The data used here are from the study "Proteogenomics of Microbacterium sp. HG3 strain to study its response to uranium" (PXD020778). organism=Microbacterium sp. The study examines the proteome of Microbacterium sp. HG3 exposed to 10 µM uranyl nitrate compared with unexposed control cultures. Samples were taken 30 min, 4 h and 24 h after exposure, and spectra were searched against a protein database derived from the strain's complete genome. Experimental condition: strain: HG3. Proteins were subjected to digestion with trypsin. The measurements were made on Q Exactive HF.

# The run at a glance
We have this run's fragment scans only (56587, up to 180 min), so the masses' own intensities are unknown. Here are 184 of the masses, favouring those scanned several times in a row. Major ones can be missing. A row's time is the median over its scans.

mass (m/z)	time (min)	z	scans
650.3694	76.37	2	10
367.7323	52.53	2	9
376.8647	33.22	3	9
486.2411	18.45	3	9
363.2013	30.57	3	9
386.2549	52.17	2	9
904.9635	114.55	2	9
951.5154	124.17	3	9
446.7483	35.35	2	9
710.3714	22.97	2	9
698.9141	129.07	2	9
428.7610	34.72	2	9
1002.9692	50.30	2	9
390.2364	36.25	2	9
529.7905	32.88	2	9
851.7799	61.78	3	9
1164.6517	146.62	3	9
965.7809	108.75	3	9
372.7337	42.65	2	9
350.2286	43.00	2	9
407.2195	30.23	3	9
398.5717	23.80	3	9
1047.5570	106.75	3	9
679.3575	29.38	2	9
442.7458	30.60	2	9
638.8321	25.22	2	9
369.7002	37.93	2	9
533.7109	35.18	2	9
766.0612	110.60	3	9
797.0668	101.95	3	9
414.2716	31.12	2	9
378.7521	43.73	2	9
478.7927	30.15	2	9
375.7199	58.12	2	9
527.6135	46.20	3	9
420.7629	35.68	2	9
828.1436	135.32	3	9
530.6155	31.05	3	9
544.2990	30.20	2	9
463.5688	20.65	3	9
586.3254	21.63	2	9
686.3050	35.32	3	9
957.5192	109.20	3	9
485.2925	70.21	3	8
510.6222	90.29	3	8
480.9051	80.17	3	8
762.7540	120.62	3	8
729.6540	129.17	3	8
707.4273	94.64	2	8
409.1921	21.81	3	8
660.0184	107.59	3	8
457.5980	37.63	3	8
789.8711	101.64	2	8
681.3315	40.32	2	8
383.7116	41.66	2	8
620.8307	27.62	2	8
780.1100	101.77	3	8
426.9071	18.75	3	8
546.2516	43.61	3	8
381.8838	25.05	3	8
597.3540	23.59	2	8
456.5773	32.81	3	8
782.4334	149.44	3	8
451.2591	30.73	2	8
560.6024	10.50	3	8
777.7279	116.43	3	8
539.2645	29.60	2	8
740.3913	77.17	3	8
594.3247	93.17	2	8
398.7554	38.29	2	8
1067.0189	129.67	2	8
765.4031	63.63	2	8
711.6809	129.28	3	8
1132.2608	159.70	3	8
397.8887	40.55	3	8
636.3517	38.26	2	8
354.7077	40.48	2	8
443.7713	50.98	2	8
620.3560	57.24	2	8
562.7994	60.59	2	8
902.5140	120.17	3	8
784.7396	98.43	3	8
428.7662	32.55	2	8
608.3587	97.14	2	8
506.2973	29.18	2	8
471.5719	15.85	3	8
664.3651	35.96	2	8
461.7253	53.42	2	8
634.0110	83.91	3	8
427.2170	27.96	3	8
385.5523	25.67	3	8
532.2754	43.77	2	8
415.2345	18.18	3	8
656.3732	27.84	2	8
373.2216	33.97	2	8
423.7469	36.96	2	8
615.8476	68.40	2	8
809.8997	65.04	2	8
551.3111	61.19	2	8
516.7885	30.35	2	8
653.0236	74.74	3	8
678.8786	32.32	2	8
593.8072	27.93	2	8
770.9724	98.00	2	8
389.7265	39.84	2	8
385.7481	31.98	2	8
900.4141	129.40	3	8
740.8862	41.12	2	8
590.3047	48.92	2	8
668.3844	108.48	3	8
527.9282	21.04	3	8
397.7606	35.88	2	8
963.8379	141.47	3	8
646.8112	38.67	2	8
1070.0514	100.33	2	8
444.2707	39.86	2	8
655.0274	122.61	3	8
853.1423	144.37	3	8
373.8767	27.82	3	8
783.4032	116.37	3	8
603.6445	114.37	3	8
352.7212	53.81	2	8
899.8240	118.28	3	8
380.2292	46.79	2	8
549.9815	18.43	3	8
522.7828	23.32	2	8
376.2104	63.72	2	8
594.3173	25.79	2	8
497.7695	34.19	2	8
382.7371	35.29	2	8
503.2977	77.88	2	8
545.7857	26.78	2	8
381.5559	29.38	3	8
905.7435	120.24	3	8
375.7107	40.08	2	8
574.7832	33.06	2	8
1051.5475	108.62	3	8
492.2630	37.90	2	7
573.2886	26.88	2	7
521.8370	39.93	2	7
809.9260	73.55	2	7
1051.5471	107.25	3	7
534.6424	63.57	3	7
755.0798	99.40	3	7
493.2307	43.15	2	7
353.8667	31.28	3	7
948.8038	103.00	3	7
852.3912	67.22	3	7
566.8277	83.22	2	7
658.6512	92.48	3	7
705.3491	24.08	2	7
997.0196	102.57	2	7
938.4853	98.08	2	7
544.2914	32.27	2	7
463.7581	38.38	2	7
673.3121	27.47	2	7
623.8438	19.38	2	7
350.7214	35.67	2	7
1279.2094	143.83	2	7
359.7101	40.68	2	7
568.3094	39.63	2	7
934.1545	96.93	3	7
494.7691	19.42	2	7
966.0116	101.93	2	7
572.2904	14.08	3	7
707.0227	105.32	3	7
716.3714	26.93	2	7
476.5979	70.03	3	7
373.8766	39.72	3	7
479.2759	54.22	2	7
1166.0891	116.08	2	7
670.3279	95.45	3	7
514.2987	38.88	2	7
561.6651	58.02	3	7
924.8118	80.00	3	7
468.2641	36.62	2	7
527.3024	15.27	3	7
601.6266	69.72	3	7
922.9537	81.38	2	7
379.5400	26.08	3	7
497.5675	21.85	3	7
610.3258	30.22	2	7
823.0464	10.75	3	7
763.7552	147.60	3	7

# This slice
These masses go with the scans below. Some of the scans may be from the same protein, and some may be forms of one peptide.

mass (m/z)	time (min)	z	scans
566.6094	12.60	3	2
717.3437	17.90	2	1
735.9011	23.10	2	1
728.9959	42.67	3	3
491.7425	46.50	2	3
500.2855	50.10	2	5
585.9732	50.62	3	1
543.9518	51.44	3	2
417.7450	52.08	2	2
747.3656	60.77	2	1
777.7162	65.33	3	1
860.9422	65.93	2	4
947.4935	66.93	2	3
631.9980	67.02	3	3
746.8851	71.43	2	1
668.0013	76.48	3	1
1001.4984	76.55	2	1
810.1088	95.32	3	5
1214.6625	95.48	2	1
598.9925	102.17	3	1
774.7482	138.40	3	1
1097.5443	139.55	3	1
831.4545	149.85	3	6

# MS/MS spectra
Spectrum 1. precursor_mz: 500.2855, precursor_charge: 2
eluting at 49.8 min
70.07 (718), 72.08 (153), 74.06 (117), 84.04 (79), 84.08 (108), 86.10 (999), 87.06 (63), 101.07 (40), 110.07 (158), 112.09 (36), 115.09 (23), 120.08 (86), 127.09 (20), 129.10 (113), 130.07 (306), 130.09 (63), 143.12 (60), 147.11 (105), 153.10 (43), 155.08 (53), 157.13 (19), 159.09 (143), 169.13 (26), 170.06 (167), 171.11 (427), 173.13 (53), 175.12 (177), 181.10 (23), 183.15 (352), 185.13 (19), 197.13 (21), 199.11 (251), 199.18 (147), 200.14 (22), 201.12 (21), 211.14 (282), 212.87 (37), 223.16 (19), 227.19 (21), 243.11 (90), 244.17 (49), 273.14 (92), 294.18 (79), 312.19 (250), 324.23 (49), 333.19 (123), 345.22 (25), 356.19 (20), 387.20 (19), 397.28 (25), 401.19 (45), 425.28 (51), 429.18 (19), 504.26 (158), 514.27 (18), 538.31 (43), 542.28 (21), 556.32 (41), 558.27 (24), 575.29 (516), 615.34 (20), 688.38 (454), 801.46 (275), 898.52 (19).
Ions assigned: 70.07 = imm(P), 74.06 = a(1)+, 84.08 = imm(K-NH3), 86.10 = imm(L/I), 87.06 = imm(N), 129.10 = y(1)-H2O+, 130.09 = y(1)-NH3+, 147.11 = y(1)+, 157.13 = int IA-CO, 159.09 = imm(W), 171.11 = a(2)+, 181.10 = b(2)-H2O+, 183.15 = int PL-CO, 185.13 = int IA, 199.11 = b(2)+, 211.14 = int PL, 243.11 = int AGN, 294.18 = b(3)-H2O+, 312.19 = b(3)+, 324.23 = int PLI, 333.19 = y(2)+, 356.19 = int IAGN, 397.28 = a(4)+, 425.28 = b(4)+, 504.26 = y(4)+, 558.27 = y(5)-NH3+, 575.29 = y(5)+, 688.38 = y(6)+, 801.46 = y(7)+, 898.52 = y(8)+
Candidate: TPLIAGNWK (near certain)
Protein: Triosephosphate isomerase (tpiA, A0AAJ5VDT3, Microbacterium maritypicum)

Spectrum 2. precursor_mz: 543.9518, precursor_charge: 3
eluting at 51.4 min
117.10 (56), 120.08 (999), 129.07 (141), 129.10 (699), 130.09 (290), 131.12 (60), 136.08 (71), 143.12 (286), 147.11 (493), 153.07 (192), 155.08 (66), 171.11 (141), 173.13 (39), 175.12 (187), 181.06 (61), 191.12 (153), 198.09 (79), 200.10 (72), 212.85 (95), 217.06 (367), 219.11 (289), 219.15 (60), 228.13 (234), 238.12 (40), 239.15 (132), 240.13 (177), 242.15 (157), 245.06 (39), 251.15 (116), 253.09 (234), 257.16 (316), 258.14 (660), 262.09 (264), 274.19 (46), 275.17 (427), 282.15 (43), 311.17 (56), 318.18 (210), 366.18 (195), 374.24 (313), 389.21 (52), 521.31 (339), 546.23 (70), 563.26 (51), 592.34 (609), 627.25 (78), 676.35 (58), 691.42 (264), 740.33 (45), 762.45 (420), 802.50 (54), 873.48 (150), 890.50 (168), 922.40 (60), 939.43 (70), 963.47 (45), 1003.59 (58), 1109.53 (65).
Ions assigned: 120.08 = imm(F), 129.10 = y(1)-H2O+, 130.09 = y(1)-NH3+, 143.12 = int AV-CO, 147.11 = y(1)+, 171.11 = int AV, 191.12 = int AF-CO, 198.09 = b(2)-CH4SO+, 200.10 = int QA, 219.11 = int AF, 228.13 = int NL, 242.15 = int LQ, 245.06 = b(2)-NH3+, 251.15 = int HL, 253.09 = int DH, 257.16 = y(2)-H2O+, 258.14 = y(2)-NH3+, 262.09 = b(2)+, 275.17 = y(2)+, 311.17 = b(3)-CH4SO+, 318.18 = int VAF, 366.18 = int LDH, 374.24 = y(3)+, 521.31 = y(4)+, 563.26 = b(5)-CH4SO+, 592.34 = y(5)+, 627.25 = b(5)+, 691.42 = y(6)+, 740.33 = b(6)+, 762.45 = y(7)+, 873.48 = y(8)-NH3+, 890.50 = y(8)+, 922.40 = b(8)-NH3+, 939.43 = b(8)+, 1003.59 = y(9)+, 1109.53 = b(10)+
Candidate: M[+15.9949]NLDHLQAVAFVQK (near certain)
Protein: Triosephosphate isomerase (tpiA, A0AAJ5VDT3, Microbacterium maritypicum)

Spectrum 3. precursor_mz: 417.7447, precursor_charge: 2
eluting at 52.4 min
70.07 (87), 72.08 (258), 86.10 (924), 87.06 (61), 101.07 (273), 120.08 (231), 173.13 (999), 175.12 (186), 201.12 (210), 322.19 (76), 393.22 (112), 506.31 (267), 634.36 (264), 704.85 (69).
Ions assigned: 86.10 = imm(L/I), 101.07 = imm(Q), 120.08 = imm(F), 173.13 = a(2)+, 175.12 = y(1)+, 201.12 = b(2)+, 322.19 = y(2)+, 393.22 = y(3)+, 506.31 = y(4)+, 634.36 = y(5)+
Candidate: SLQLAFR (near certain)
Protein: DUF1844 domain-containing protein (MLI01_11500, A0A4Y4B391, Microbacterium maritypicum)

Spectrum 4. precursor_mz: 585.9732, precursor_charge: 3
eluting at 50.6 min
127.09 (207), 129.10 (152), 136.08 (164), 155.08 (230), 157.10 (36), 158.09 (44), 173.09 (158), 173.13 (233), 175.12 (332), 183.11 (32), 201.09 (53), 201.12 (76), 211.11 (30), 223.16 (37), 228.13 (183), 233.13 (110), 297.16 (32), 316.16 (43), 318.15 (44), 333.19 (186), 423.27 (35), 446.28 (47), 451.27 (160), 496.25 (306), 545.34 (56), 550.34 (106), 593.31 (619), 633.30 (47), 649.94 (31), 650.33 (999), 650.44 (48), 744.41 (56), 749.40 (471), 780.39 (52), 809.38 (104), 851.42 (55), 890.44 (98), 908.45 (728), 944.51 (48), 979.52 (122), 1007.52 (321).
Ions assigned: 127.09 = int GP-CO, 129.10 = int GV-CO, 136.08 = imm(Y), 155.08 = int GP, 157.10 = int GV, 158.09 = y(1)-NH3+, 173.13 = a(2)+, 175.12 = y(1)+, 183.11 = b(2)-H2O+, 201.12 = b(2)+, 228.13 = int AGV, 297.16 = y(5)++, 316.16 = y(3)-NH3+, 318.15 = int GPY, 333.19 = y(3)+, 423.27 = a(4)+, 451.27 = b(4)+, 496.25 = y(4)+, 550.34 = b(5)+, 593.31 = y(5)+, 633.30 = y(6)-NH3+, 650.33 = y(6)+, 749.40 = y(7)+, 780.39 = b(7)+, 851.42 = b(8)+, 890.44 = b(9)-H2O+, 908.45 = b(9)+, 979.52 = a(10)+, 1007.52 = b(10)+
Candidate: VTLHVDDAGVVGPYASR (near certain)

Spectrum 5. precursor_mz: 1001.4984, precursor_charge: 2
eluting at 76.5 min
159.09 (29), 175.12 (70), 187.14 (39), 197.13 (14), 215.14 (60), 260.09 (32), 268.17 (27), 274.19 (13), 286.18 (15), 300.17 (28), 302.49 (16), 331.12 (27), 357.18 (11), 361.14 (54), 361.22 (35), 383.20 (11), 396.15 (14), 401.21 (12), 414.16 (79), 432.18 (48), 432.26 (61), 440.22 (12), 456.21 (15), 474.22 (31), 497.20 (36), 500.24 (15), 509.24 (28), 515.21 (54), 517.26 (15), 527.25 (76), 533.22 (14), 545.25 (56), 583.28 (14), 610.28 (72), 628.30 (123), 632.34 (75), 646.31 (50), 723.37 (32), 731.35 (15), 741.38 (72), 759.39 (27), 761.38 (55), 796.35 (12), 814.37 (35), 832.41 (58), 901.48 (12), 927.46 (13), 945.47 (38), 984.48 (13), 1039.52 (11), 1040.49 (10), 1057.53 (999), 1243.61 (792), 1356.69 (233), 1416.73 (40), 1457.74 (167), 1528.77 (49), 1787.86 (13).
Ions assigned: 159.09 = imm(W), 175.12 = y(1)+, 187.14 = a(2)+, 197.13 = b(2)-H2O+, 215.14 = b(2)+, 260.09 = int SGD, 268.17 = int ATL-H2O, 274.19 = y(2)+, 286.18 = int ATL, 300.17 = int LW, 331.12 = int SGDA, 361.14 = int TSGD, 361.22 = y(3)+, 432.26 = y(4)+, 456.21 = b(5)-H2O+, 474.22 = b(5)+, 517.26 = a(6)+, 527.25 = b(6)-H2O+, 545.25 = b(6)+, 628.30 = b(7)-H2O+, 632.34 = y(6)+, 646.31 = b(7)+, 741.38 = b(8)-H2O+, 759.39 = b(8)+, 761.38 = y(7)+, 927.46 = b(9)-H2O+, 945.47 = b(9)+, 984.48 = b(10)-H2O+, 1039.52 = y(11)-H2O+, 1040.49 = y(11)-NH3+, 1057.53 = y(11)+, 1243.61 = y(12)+, 1356.69 = y(13)+, 1457.74 = y(14)+, 1528.77 = y(15)+, 1787.86 = y(18)+
Candidate: ITSGDATLWGPAAEAEASVR (near certain)

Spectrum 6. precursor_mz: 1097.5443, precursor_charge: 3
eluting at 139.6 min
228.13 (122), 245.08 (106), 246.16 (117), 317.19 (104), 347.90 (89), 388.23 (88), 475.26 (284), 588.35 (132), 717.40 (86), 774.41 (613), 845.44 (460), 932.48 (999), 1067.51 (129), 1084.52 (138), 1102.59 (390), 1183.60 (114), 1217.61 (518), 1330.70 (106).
Ions assigned: 228.13 = b(2)+, 245.08 = int DE, 246.16 = y(2)+, 317.19 = y(3)+, 388.23 = y(4)+, 475.26 = y(5)+, 588.35 = y(6)+, 717.40 = y(7)+, 774.41 = y(8)+, 845.44 = y(9)+, 932.48 = y(10)+, 1067.51 = b(10)-NH3+, 1084.52 = b(10)+, 1102.59 = y(12)+, 1183.60 = b(11)+, 1217.61 = y(13)+, 1330.70 = y(14)+
Candidate: NLLNDTNDLAVVFDTADELDGLSAGELSAAAR (very likely)

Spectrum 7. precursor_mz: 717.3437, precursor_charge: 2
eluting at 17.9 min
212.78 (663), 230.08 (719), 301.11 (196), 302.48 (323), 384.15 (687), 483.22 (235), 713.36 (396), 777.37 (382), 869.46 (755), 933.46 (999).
Ions assigned: 230.08 = b(2)+, 301.11 = b(3)+, 384.15 = b(4)-H2O+, 483.22 = b(5)-H2O+, 713.36 = y(7)-CH4SO+, 777.37 = y(7)+, 869.46 = y(9)-CH4SO+, 933.46 = y(9)+
Candidate: DNATVGVGM[+15.9949]GQVNR (very likely)
Protein: Bifunctional phosphoribosylaminoimidazolecarboxamide formyltransferase/IMP cyclohydrolase (purH, A0ACD4B8Z2, Microbacterium maritypicum)

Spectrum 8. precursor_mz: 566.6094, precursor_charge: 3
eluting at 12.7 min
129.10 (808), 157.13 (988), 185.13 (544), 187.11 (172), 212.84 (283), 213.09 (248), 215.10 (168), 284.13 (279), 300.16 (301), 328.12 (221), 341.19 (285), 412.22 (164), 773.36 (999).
Ions assigned: 129.10 = y(1)-H2O+, 157.13 = a(2)+, 185.13 = b(2)+, 187.11 = y(2)-NH3+, 213.09 = int DP, 215.10 = int DV, 284.13 = int PDA, 300.16 = b(3)+, 328.12 = int DPD, 341.19 = y(3)+, 412.22 = int PDAK, 773.36 = y(7)+
Candidate: LADVDPDAKPGYDHGK (very likely)

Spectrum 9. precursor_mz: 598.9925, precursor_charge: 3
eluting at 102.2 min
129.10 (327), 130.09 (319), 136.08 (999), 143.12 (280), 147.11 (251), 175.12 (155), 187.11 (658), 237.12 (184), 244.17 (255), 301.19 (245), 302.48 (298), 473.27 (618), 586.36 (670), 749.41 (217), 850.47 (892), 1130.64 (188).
Ions assigned: 129.10 = y(1)-H2O+, 130.09 = y(1)-NH3+, 136.08 = imm(Y), 143.12 = a(2)+, 147.11 = y(1)+, 244.17 = y(2)+, 301.19 = y(3)+, 473.27 = y(5)+, 586.36 = y(6)+, 850.47 = y(8)+
Candidate: IGFDTLGLQTYLTAGPK (very likely)
Protein: Ribosome-binding ATPase YchF (ychF, A0AAD3X3V4, Microbacterium maritypicum)

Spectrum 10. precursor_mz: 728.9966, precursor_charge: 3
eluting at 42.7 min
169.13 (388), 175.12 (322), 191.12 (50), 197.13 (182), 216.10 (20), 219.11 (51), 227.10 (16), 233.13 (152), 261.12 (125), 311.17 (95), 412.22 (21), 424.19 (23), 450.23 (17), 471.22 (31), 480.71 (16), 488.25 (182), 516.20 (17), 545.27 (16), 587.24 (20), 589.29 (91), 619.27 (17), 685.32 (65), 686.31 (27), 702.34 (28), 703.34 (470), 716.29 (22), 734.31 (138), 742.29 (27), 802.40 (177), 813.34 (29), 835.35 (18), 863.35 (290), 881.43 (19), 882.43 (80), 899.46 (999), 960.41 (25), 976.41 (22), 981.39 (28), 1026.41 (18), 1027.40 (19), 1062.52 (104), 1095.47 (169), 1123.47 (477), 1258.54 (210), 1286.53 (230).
Ions assigned: 169.13 = int PV-CO, 175.12 = y(1)+, 191.12 = a(2)+, 197.13 = int PV, 216.10 = int NT, 219.11 = b(2)+, 227.10 = int EP, 233.13 = int PY-CO, 261.12 = int PY, 311.17 = int PVN, 412.22 = int PVNT, 424.19 = int PYY, 450.23 = y(8)++, 471.22 = y(4)-NH3+, 480.71 = b(8)++, 488.25 = y(4)+, 516.20 = int ERDD, 589.29 = y(5)+, 685.32 = y(6)-H2O+, 686.31 = y(6)-NH3+, 703.34 = y(6)+, 716.29 = b(6)-H2O+, 734.31 = b(6)+, 802.40 = y(7)+, 835.35 = a(7)+, 863.35 = b(7)+, 882.43 = y(8)-NH3+, 899.46 = y(8)+, 960.41 = b(8)+, 1062.52 = y(9)+, 1095.47 = a(9)+, 1123.47 = b(9)+, 1258.54 = a(10)+, 1286.53 = b(10)+
Candidate: FAERDDEPYYPVNTPTDR (near certain)

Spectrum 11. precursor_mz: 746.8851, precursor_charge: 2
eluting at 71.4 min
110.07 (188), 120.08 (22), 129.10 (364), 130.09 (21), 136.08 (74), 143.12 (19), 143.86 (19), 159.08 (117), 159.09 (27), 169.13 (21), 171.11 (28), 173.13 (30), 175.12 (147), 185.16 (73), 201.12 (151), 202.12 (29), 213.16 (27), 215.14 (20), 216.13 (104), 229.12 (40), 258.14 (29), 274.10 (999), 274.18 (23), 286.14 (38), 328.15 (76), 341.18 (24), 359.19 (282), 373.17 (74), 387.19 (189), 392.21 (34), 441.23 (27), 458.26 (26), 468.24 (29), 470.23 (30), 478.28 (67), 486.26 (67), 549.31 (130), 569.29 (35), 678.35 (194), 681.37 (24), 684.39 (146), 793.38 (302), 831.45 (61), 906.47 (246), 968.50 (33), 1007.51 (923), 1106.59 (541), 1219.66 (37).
Ions assigned: 120.08 = imm(F), 159.08 = b(2)+, 173.13 = int VT-CO, 175.12 = y(1)+, 185.16 = int IV-CO, 201.12 = int VT, 213.16 = int IV, 215.14 = int TI, 229.12 = int DI, 274.10 = b(3)+, 286.14 = int GDI, 359.19 = a(4)+, 387.19 = b(4)+, 458.26 = a(5)+, 468.24 = b(5)-H2O+, 478.28 = y(4)+, 486.26 = b(5)+, 549.31 = y(5)+, 569.29 = b(6)-H2O+, 678.35 = y(6)+, 793.38 = y(7)+, 906.47 = y(8)+, 1007.51 = y(9)+, 1106.59 = y(10)+, 1219.66 = y(11)+
Candidate: TGDIVTIDEAGFVR (near certain)

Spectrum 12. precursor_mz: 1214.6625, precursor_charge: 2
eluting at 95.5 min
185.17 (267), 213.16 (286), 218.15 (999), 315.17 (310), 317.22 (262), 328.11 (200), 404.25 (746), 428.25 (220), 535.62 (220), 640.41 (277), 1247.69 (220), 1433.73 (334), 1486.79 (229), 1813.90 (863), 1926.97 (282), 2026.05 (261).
Ions assigned: 185.17 = a(2)+, 213.16 = b(2)+, 218.15 = y(2)+, 315.17 = int SGGL, 317.22 = y(3)+, 328.11 = int PDD, 404.25 = y(4)+, 640.41 = b(7)+
Candidate: LVSGGLLLQDADRFPDDIVSVAK (toss-up)
Protein: Bifunctional phosphoribosylaminoimidazolecarboxamide formyltransferase/IMP cyclohydrolase (purH, A0ACD4B8Z2, Microbacterium maritypicum), if the peptide is right

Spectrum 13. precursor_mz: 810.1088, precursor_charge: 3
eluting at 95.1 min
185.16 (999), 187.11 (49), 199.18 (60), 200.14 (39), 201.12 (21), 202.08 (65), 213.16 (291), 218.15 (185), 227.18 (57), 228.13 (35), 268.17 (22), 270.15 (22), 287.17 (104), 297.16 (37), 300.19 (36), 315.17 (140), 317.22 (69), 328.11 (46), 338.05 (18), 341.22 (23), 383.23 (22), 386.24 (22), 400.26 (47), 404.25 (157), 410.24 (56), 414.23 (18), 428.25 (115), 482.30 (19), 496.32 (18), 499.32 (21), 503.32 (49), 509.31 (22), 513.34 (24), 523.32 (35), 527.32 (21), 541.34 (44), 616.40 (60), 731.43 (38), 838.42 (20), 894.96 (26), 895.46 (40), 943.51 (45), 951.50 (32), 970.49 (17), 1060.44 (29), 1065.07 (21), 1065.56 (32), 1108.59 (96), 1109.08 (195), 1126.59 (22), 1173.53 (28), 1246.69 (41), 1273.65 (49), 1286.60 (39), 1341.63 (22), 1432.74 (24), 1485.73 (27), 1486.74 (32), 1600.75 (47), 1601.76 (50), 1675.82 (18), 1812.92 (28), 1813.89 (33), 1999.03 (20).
Ions assigned: 185.16 = a(2)+, 187.11 = int VS, 199.18 = int LL-CO, 200.14 = y(2)-H2O+, 201.12 = y(2)-NH3+, 202.08 = int SGG, 213.16 = b(2)+, 218.15 = y(2)+, 227.18 = int LL, 228.13 = int GGL, 300.19 = b(3)+, 315.17 = int SGGL, 317.22 = y(3)+, 328.11 = int PDD, 341.22 = int GGLL, 386.24 = y(4)-H2O+, 404.25 = y(4)+, 414.23 = b(5)+, 499.32 = a(6)+, 503.32 = y(5)+, 509.31 = b(6)-H2O+, 527.32 = b(6)+, 616.40 = y(6)+, 731.43 = y(7)+, 838.42 = y(15)++, 894.96 = y(16)++, 895.46 = y(16)++ iso1, 943.51 = y(9)+, 951.50 = y(17)++, 1065.07 = y(20)++, 1065.56 = y(20)++ iso1, 1108.59 = y(21)++, 1109.08 = y(21)++ iso1, 1246.69 = y(11)+, 1432.74 = y(13)+, 1675.82 = y(15)+, 1812.92 = b(17)+
Candidate: LVSGGLLLQDADRFPDDIVSVAK (near certain)
Protein: Bifunctional phosphoribosylaminoimidazolecarboxamide formyltransferase/IMP cyclohydrolase (purH, A0ACD4B8Z2, Microbacterium maritypicum)

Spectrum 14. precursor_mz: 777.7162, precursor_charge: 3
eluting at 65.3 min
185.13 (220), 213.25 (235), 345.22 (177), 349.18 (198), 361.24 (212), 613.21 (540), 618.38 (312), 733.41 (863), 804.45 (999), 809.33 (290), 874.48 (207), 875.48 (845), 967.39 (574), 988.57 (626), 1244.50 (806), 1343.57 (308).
Ions assigned: 185.13 = int IA, 361.24 = y(3)+, 613.21 = b(5)+, 618.38 = y(6)+, 733.41 = y(7)+, 804.45 = y(8)+, 809.33 = b(7)+, 875.48 = y(9)+, 967.39 = b(9)+, 988.57 = y(10)+, 1244.50 = b(12)+, 1343.57 = b(13)+
Candidate: AHEC[+57.0215]DPVSAYGGVIAAN[+0.9840]GTVTLK (very likely)
Protein: Bifunctional phosphoribosylaminoimidazolecarboxamide formyltransferase/IMP cyclohydrolase (purH, A0ACD4B8Z2, Microbacterium maritypicum)

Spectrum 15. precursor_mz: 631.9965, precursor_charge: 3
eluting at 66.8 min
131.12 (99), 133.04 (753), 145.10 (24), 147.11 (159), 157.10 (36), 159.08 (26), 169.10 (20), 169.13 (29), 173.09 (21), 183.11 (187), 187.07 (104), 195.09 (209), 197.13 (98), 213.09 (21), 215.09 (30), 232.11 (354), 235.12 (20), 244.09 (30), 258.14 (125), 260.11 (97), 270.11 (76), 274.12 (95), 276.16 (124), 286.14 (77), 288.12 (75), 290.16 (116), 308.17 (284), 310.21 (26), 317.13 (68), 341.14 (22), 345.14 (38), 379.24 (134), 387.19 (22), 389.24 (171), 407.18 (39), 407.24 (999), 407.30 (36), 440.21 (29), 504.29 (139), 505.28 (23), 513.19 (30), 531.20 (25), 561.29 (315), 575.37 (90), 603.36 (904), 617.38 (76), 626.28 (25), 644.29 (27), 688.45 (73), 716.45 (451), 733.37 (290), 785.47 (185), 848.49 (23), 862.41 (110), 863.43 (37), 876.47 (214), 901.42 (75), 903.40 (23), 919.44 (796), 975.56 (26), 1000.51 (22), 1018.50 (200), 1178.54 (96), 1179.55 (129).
Ions assigned: 133.04 = imm(C(cam)), 145.10 = int TA-CO, 147.11 = y(1)+, 157.10 = int VG, 159.08 = int GE-CO, 169.13 = int VP-CO, 173.09 = int TA, 187.07 = int GE, 195.09 = b(2)+, 197.13 = int VP, 232.11 = int C[+57.0215]V-CO, 244.09 = int AGD, 258.14 = y(2)-H2O+, 260.11 = int C[+57.0215]V, 270.11 = int GET-H2O, 274.12 = int IC[+57.0215], 276.16 = y(2)+, 286.14 = int VGE, 288.12 = int GET, 290.16 = b(3)-H2O+, 308.17 = b(3)+, 310.21 = int LVP, 317.13 = int C[+57.0215]VG, 345.14 = int TAGD, 379.24 = a(4)+, 389.24 = y(3)+, 407.24 = b(4)+, 504.29 = b(5)+, 561.29 = y(5)+, 575.37 = a(6)+, 603.36 = b(6)+, 688.45 = a(7)+, 716.45 = b(7)+, 733.37 = y(7)+, 862.41 = y(8)+, 876.47 = b(8)+, 901.42 = y(9)-H2O+, 919.44 = y(9)+, 1018.50 = y(10)+, 1178.54 = y(11)+, 1179.55 = y(11)+ iso1
Candidate: HGLVPVIC[+57.0215]VGETAGDLEK (near certain)
Protein: Triosephosphate isomerase (tpiA, A0AAJ5VDT3, Microbacterium maritypicum)

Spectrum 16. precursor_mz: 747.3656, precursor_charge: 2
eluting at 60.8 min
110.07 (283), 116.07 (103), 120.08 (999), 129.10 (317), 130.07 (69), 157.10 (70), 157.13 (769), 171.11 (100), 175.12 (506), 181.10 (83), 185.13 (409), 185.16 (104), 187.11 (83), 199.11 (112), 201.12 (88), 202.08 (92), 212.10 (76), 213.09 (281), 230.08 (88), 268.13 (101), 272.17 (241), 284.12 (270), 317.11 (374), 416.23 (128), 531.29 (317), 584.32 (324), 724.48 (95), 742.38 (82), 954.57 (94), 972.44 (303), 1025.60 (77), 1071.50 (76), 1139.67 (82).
Ions assigned: 175.12 = y(1)+, 416.23 = y(4)+, 584.32 = y(6)+, 742.38 = y(8)+, 972.44 = y(10)+, 1071.50 = y(11)+
Candidate: [-17.0265]-QIPTVDDSAPAPGSR (very likely)

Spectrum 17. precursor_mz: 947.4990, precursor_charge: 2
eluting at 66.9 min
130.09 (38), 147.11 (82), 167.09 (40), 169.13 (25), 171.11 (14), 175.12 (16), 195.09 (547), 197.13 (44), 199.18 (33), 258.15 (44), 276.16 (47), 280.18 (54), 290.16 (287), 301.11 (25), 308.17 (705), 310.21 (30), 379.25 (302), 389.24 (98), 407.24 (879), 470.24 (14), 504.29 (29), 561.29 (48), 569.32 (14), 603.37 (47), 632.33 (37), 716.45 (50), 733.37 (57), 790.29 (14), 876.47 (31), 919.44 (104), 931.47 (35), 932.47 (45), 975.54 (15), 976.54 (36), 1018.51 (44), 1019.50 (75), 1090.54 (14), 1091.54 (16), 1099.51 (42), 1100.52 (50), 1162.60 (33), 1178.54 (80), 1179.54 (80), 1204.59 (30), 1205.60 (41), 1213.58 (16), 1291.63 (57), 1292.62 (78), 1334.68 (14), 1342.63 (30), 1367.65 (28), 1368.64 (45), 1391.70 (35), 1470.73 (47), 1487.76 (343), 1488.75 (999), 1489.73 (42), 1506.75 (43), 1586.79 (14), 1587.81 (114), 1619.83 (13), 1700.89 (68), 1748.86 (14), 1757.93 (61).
The same neutral mass as scan 15, at another charge and at about the same time. Shared peaks include scan 15's y(1)+, y(2)+, y(3)+, y(5)+, y(7)+, y(9)+, y(10)+ and y(11)+.
Ions assigned: 130.09 = y(1)-NH3+, 147.11 = y(1)+, 167.09 = a(2)+, 169.13 = int VP-CO, 171.11 = int GL, 195.09 = b(2)+, 197.13 = int VP, 258.15 = y(2)-H2O+, 276.16 = y(2)+, 280.18 = a(3)+, 290.16 = b(3)-H2O+, 308.17 = b(3)+, 310.21 = int LVP, 379.25 = a(4)+, 389.24 = y(3)+, 407.24 = b(4)+, 470.24 = int PVIC[+57.0215], 504.29 = b(5)+, 561.29 = y(5)+, 603.37 = b(6)+, 632.33 = y(6)+, 716.45 = b(7)+, 733.37 = y(7)+, 876.47 = b(8)+, 919.44 = y(9)+, 975.54 = b(9)+, 1018.51 = y(10)+, 1178.54 = y(11)+, 1179.54 = y(11)+ iso1, 1291.63 = y(12)+, 1470.73 = y(14)-NH3+, 1487.76 = y(14)+, 1586.79 = y(15)+
Candidate: HGLVPVIC[+57.0215]VGETAGDLEK (very likely)
Protein: Triosephosphate isomerase (tpiA, A0AAJ5VDT3, Microbacterium maritypicum)

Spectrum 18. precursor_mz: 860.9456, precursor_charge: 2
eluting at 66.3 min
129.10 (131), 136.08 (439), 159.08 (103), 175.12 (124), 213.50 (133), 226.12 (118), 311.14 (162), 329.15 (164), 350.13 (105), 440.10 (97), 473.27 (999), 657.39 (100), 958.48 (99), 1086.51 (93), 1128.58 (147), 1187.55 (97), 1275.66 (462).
Ions assigned: 129.10 = y(1)-H2O+, 159.08 = b(2)+, 226.12 = int PQ, 329.15 = b(4)-H2O+, 473.27 = y(4)+, 657.39 = y(6)+, 958.48 = y(9)+, 1128.58 = y(11)+, 1275.66 = y(12)+
Candidate: SASTVFAVDADALPQTK (very likely)

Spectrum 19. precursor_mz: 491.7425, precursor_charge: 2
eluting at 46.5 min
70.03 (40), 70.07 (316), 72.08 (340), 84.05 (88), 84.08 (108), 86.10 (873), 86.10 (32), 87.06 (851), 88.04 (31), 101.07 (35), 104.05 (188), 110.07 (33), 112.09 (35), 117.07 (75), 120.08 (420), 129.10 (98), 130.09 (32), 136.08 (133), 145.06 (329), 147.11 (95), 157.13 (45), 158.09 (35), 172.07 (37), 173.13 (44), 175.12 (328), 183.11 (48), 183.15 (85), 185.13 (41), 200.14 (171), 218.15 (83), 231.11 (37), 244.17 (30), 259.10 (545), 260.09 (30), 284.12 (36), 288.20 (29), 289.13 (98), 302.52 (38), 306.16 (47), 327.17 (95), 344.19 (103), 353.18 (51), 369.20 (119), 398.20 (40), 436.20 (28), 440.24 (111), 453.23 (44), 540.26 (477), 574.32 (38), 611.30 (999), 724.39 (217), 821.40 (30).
Ions assigned: 86.10 = imm(L/I), 87.06 = imm(N), 104.05 = imm(M), 112.09 = imm(R-NH3), 117.07 = a(2)+, 120.08 = imm(F), 145.06 = b(2)+, 157.13 = int IA-CO, 158.09 = y(1)-NH3+, 172.07 = int GN, 175.12 = y(1)+, 185.13 = int IA, 231.11 = a(3)+, 259.10 = b(3)+, 289.13 = y(2)-NH3+, 306.16 = y(2)+, 436.20 = y(3)-NH3+, 453.23 = y(3)+, 540.26 = y(4)+, 611.30 = y(5)+, 724.39 = y(6)+, 821.40 = y(7)-NH3+
Candidate: SGNIASFMR (near certain)
Protein: Triosephosphate isomerase (tpiA, A0AAJ5VDT3, Microbacterium maritypicum)

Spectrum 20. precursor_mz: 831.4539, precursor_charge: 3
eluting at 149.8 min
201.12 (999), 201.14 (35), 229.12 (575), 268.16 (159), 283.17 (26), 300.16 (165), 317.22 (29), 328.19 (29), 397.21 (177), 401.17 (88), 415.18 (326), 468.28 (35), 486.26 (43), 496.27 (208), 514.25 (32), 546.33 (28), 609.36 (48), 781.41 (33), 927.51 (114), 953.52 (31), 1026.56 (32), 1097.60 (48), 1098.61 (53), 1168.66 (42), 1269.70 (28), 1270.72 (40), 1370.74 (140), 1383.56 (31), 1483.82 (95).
Ions assigned: 201.12 = a(2)+, 229.12 = b(2)+, 268.16 = int VPA, 300.16 = b(3)+, 317.22 = y(3)+, 328.19 = int VEV, 397.21 = int PAVE, 415.18 = b(4)+, 486.26 = a(5)+, 496.27 = int PAVEV, 514.25 = b(5)+, 546.33 = y(6)+, 609.36 = int PAVEVI, 781.41 = b(8)+, 927.51 = y(9)+, 1026.56 = y(10)+, 1097.60 = y(11)+, 1168.66 = y(12)+, 1269.70 = y(13)+, 1370.74 = y(14)+, 1483.82 = y(15)+
Candidate: DIADVPAVEVITTAAVHLMSAAAVK (near certain)
Protein: DUF1844 domain-containing protein (MLI01_11500, A0A4Y4B391, Microbacterium maritypicum)

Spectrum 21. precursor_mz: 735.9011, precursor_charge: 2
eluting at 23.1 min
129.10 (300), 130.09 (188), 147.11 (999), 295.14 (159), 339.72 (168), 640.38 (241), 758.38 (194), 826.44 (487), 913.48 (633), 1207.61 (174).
Ions assigned: 129.10 = y(1)-H2O+, 130.09 = y(1)-NH3+, 147.11 = y(1)+, 640.38 = b(6)+, 826.44 = b(8)+, 913.48 = b(9)+, 1207.61 = b(12)-H2O+
Candidate: RGVLVDADSPQSVK (very likely)

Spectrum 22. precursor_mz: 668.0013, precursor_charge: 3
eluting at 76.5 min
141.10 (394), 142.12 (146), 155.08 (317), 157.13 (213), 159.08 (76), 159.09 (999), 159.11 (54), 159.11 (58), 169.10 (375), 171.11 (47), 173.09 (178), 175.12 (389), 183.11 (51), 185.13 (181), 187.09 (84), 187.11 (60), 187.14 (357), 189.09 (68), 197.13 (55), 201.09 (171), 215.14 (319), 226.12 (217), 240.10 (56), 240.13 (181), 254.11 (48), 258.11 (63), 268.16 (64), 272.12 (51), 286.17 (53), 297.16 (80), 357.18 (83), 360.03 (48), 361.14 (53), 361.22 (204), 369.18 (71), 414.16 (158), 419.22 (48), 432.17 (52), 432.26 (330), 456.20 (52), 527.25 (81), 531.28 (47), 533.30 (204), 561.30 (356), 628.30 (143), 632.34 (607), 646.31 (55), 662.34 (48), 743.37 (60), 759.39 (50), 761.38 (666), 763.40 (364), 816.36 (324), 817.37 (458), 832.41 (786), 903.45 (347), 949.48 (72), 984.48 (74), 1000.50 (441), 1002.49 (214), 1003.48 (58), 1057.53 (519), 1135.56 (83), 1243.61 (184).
Same neutral mass as scan 5, in a different charge state and at about the same time. Shared peaks include scan 5's b(8)+, y(1)+, y(3)+, y(4)+, y(6)+, y(7)+, y(11)+ and y(12)+.
Ions assigned: 141.10 = int PA-CO, 155.08 = int GP, 159.08 = int AS, 159.09 = imm(W), 159.11 = int SV-CO, 169.10 = int PA, 173.09 = int AT, 175.12 = y(1)+, 187.11 = int SV, 187.14 = a(2)+, 189.09 = int TS, 197.13 = b(2)-H2O+, 201.09 = int AE, 215.14 = b(2)+, 226.12 = int GPA, 240.13 = int PAA, 268.16 = int ATL-H2O, 272.12 = int AAE, 286.17 = int ATL, 297.16 = int GPAA, 361.14 = int TSGD, 361.22 = y(3)+, 369.18 = int PAAE, 432.26 = y(4)+, 456.20 = b(5)-H2O+, 527.25 = b(6)-H2O+, 561.30 = y(5)+, 628.30 = b(7)-H2O+, 632.34 = y(6)+, 646.31 = b(7)+, 743.37 = y(7)-H2O+, 759.39 = b(8)+, 761.38 = y(7)+, 832.41 = y(8)+, 903.45 = y(9)+, 984.48 = b(10)-H2O+, 1000.50 = y(10)+, 1002.49 = b(10)+, 1057.53 = y(11)+, 1243.61 = y(12)+
Candidate: ITSGDATLWGPAAEAEASVR (near certain)

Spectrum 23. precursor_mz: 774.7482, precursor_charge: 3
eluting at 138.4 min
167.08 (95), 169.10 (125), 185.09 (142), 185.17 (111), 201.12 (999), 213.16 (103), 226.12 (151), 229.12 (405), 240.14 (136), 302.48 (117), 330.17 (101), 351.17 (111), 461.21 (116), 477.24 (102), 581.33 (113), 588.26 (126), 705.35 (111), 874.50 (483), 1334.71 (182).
Ions assigned: 167.08 = int PS-H2O, 169.10 = int AP, 185.09 = int PS, 201.12 = a(2)+, 229.12 = b(2)+, 240.14 = int PAA, 330.17 = int TEV, 461.21 = int PSFE, 477.24 = b(4)+, 581.33 = int PAALEV, 705.35 = b(6)+, 874.50 = y(8)+, 1334.71 = y(12)+
Candidate: DIFTEVIVAPSFEPAALEVFK (very likely)
Protein: Bifunctional phosphoribosylaminoimidazolecarboxamide formyltransferase/IMP cyclohydrolase (purH, A0ACD4B8Z2, Microbacterium maritypicum)

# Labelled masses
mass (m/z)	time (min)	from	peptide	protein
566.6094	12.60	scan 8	LADVDPDAKPGYDHGK	-
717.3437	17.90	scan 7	DNATVGVGM[+15.9949]GQVNR	purH
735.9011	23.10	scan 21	RGVLVDADSPQSVK	-
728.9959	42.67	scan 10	FAERDDEPYYPVNTPTDR	-
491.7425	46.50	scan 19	SGNIASFMR	tpiA
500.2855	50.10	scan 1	TPLIAGNWK	tpiA
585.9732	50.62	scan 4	VTLHVDDAGVVGPYASR	-
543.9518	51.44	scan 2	M[+15.9949]NLDHLQAVAFVQK	tpiA
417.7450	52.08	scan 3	SLQLAFR	DUF1844 domain-containing protein (A0A4Y4B391)
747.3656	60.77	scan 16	[-17.0265]-QIPTVDDSAPAPGSR	-
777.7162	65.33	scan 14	AHEC[+57.0215]DPVSAYGGVIAAN[+0.9840]GTVTLK	purH
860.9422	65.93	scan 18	SASTVFAVDADALPQTK	-
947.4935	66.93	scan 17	HGLVPVIC[+57.0215]VGETAGDLEK	tpiA
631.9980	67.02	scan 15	HGLVPVIC[+57.0215]VGETAGDLEK	tpiA
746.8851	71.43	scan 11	TGDIVTIDEAGFVR	-
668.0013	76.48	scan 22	ITSGDATLWGPAAEAEASVR	-
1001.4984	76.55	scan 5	ITSGDATLWGPAAEAEASVR	-
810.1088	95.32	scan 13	LVSGGLLLQDADRFPDDIVSVAK	purH
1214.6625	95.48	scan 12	LVSGGLLLQDADRFPDDIVSVAK (uncertain)	purH, if the peptide is right
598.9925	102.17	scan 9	IGFDTLGLQTYLTAGPK	ychF
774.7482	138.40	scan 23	DIFTEVIVAPSFEPAALEVFK	purH
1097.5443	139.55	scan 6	NLLNDTNDLAVVFDTADELDGLSAGELSAAAR	-
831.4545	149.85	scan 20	DIADVPAVEVITTAAVHLMSAAAVK	DUF1844 domain-containing protein (A0A4Y4B391)

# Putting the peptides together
- Scans 1, 2, 15, 17 and 19: 4 peptides of Triosephosphate isomerase (tpiA, A0AAJ5VDT3, Microbacterium maritypicum). These scans cover residues 7-29, 129-146 and 224-232 of its 263 residues.
- Scans 3 and 20: 2 peptides of DUF1844 domain-containing protein (MLI01_11500, A0A4Y4B391, Microbacterium maritypicum). These scans cover residues 211-235 and 285-291 of its 313 residues.
- Scans 7, 13, 14 and 23: 4 peptides of Bifunctional phosphoribosylaminoimidazolecarboxamide formyltransferase/IMP cyclohydrolase (purH, A0ACD4B8Z2, Microbacterium maritypicum). These scans cover residues 314-336, 343-363, 386-408 and 446-459 of its 535 residues. Scan 12 may belong here too.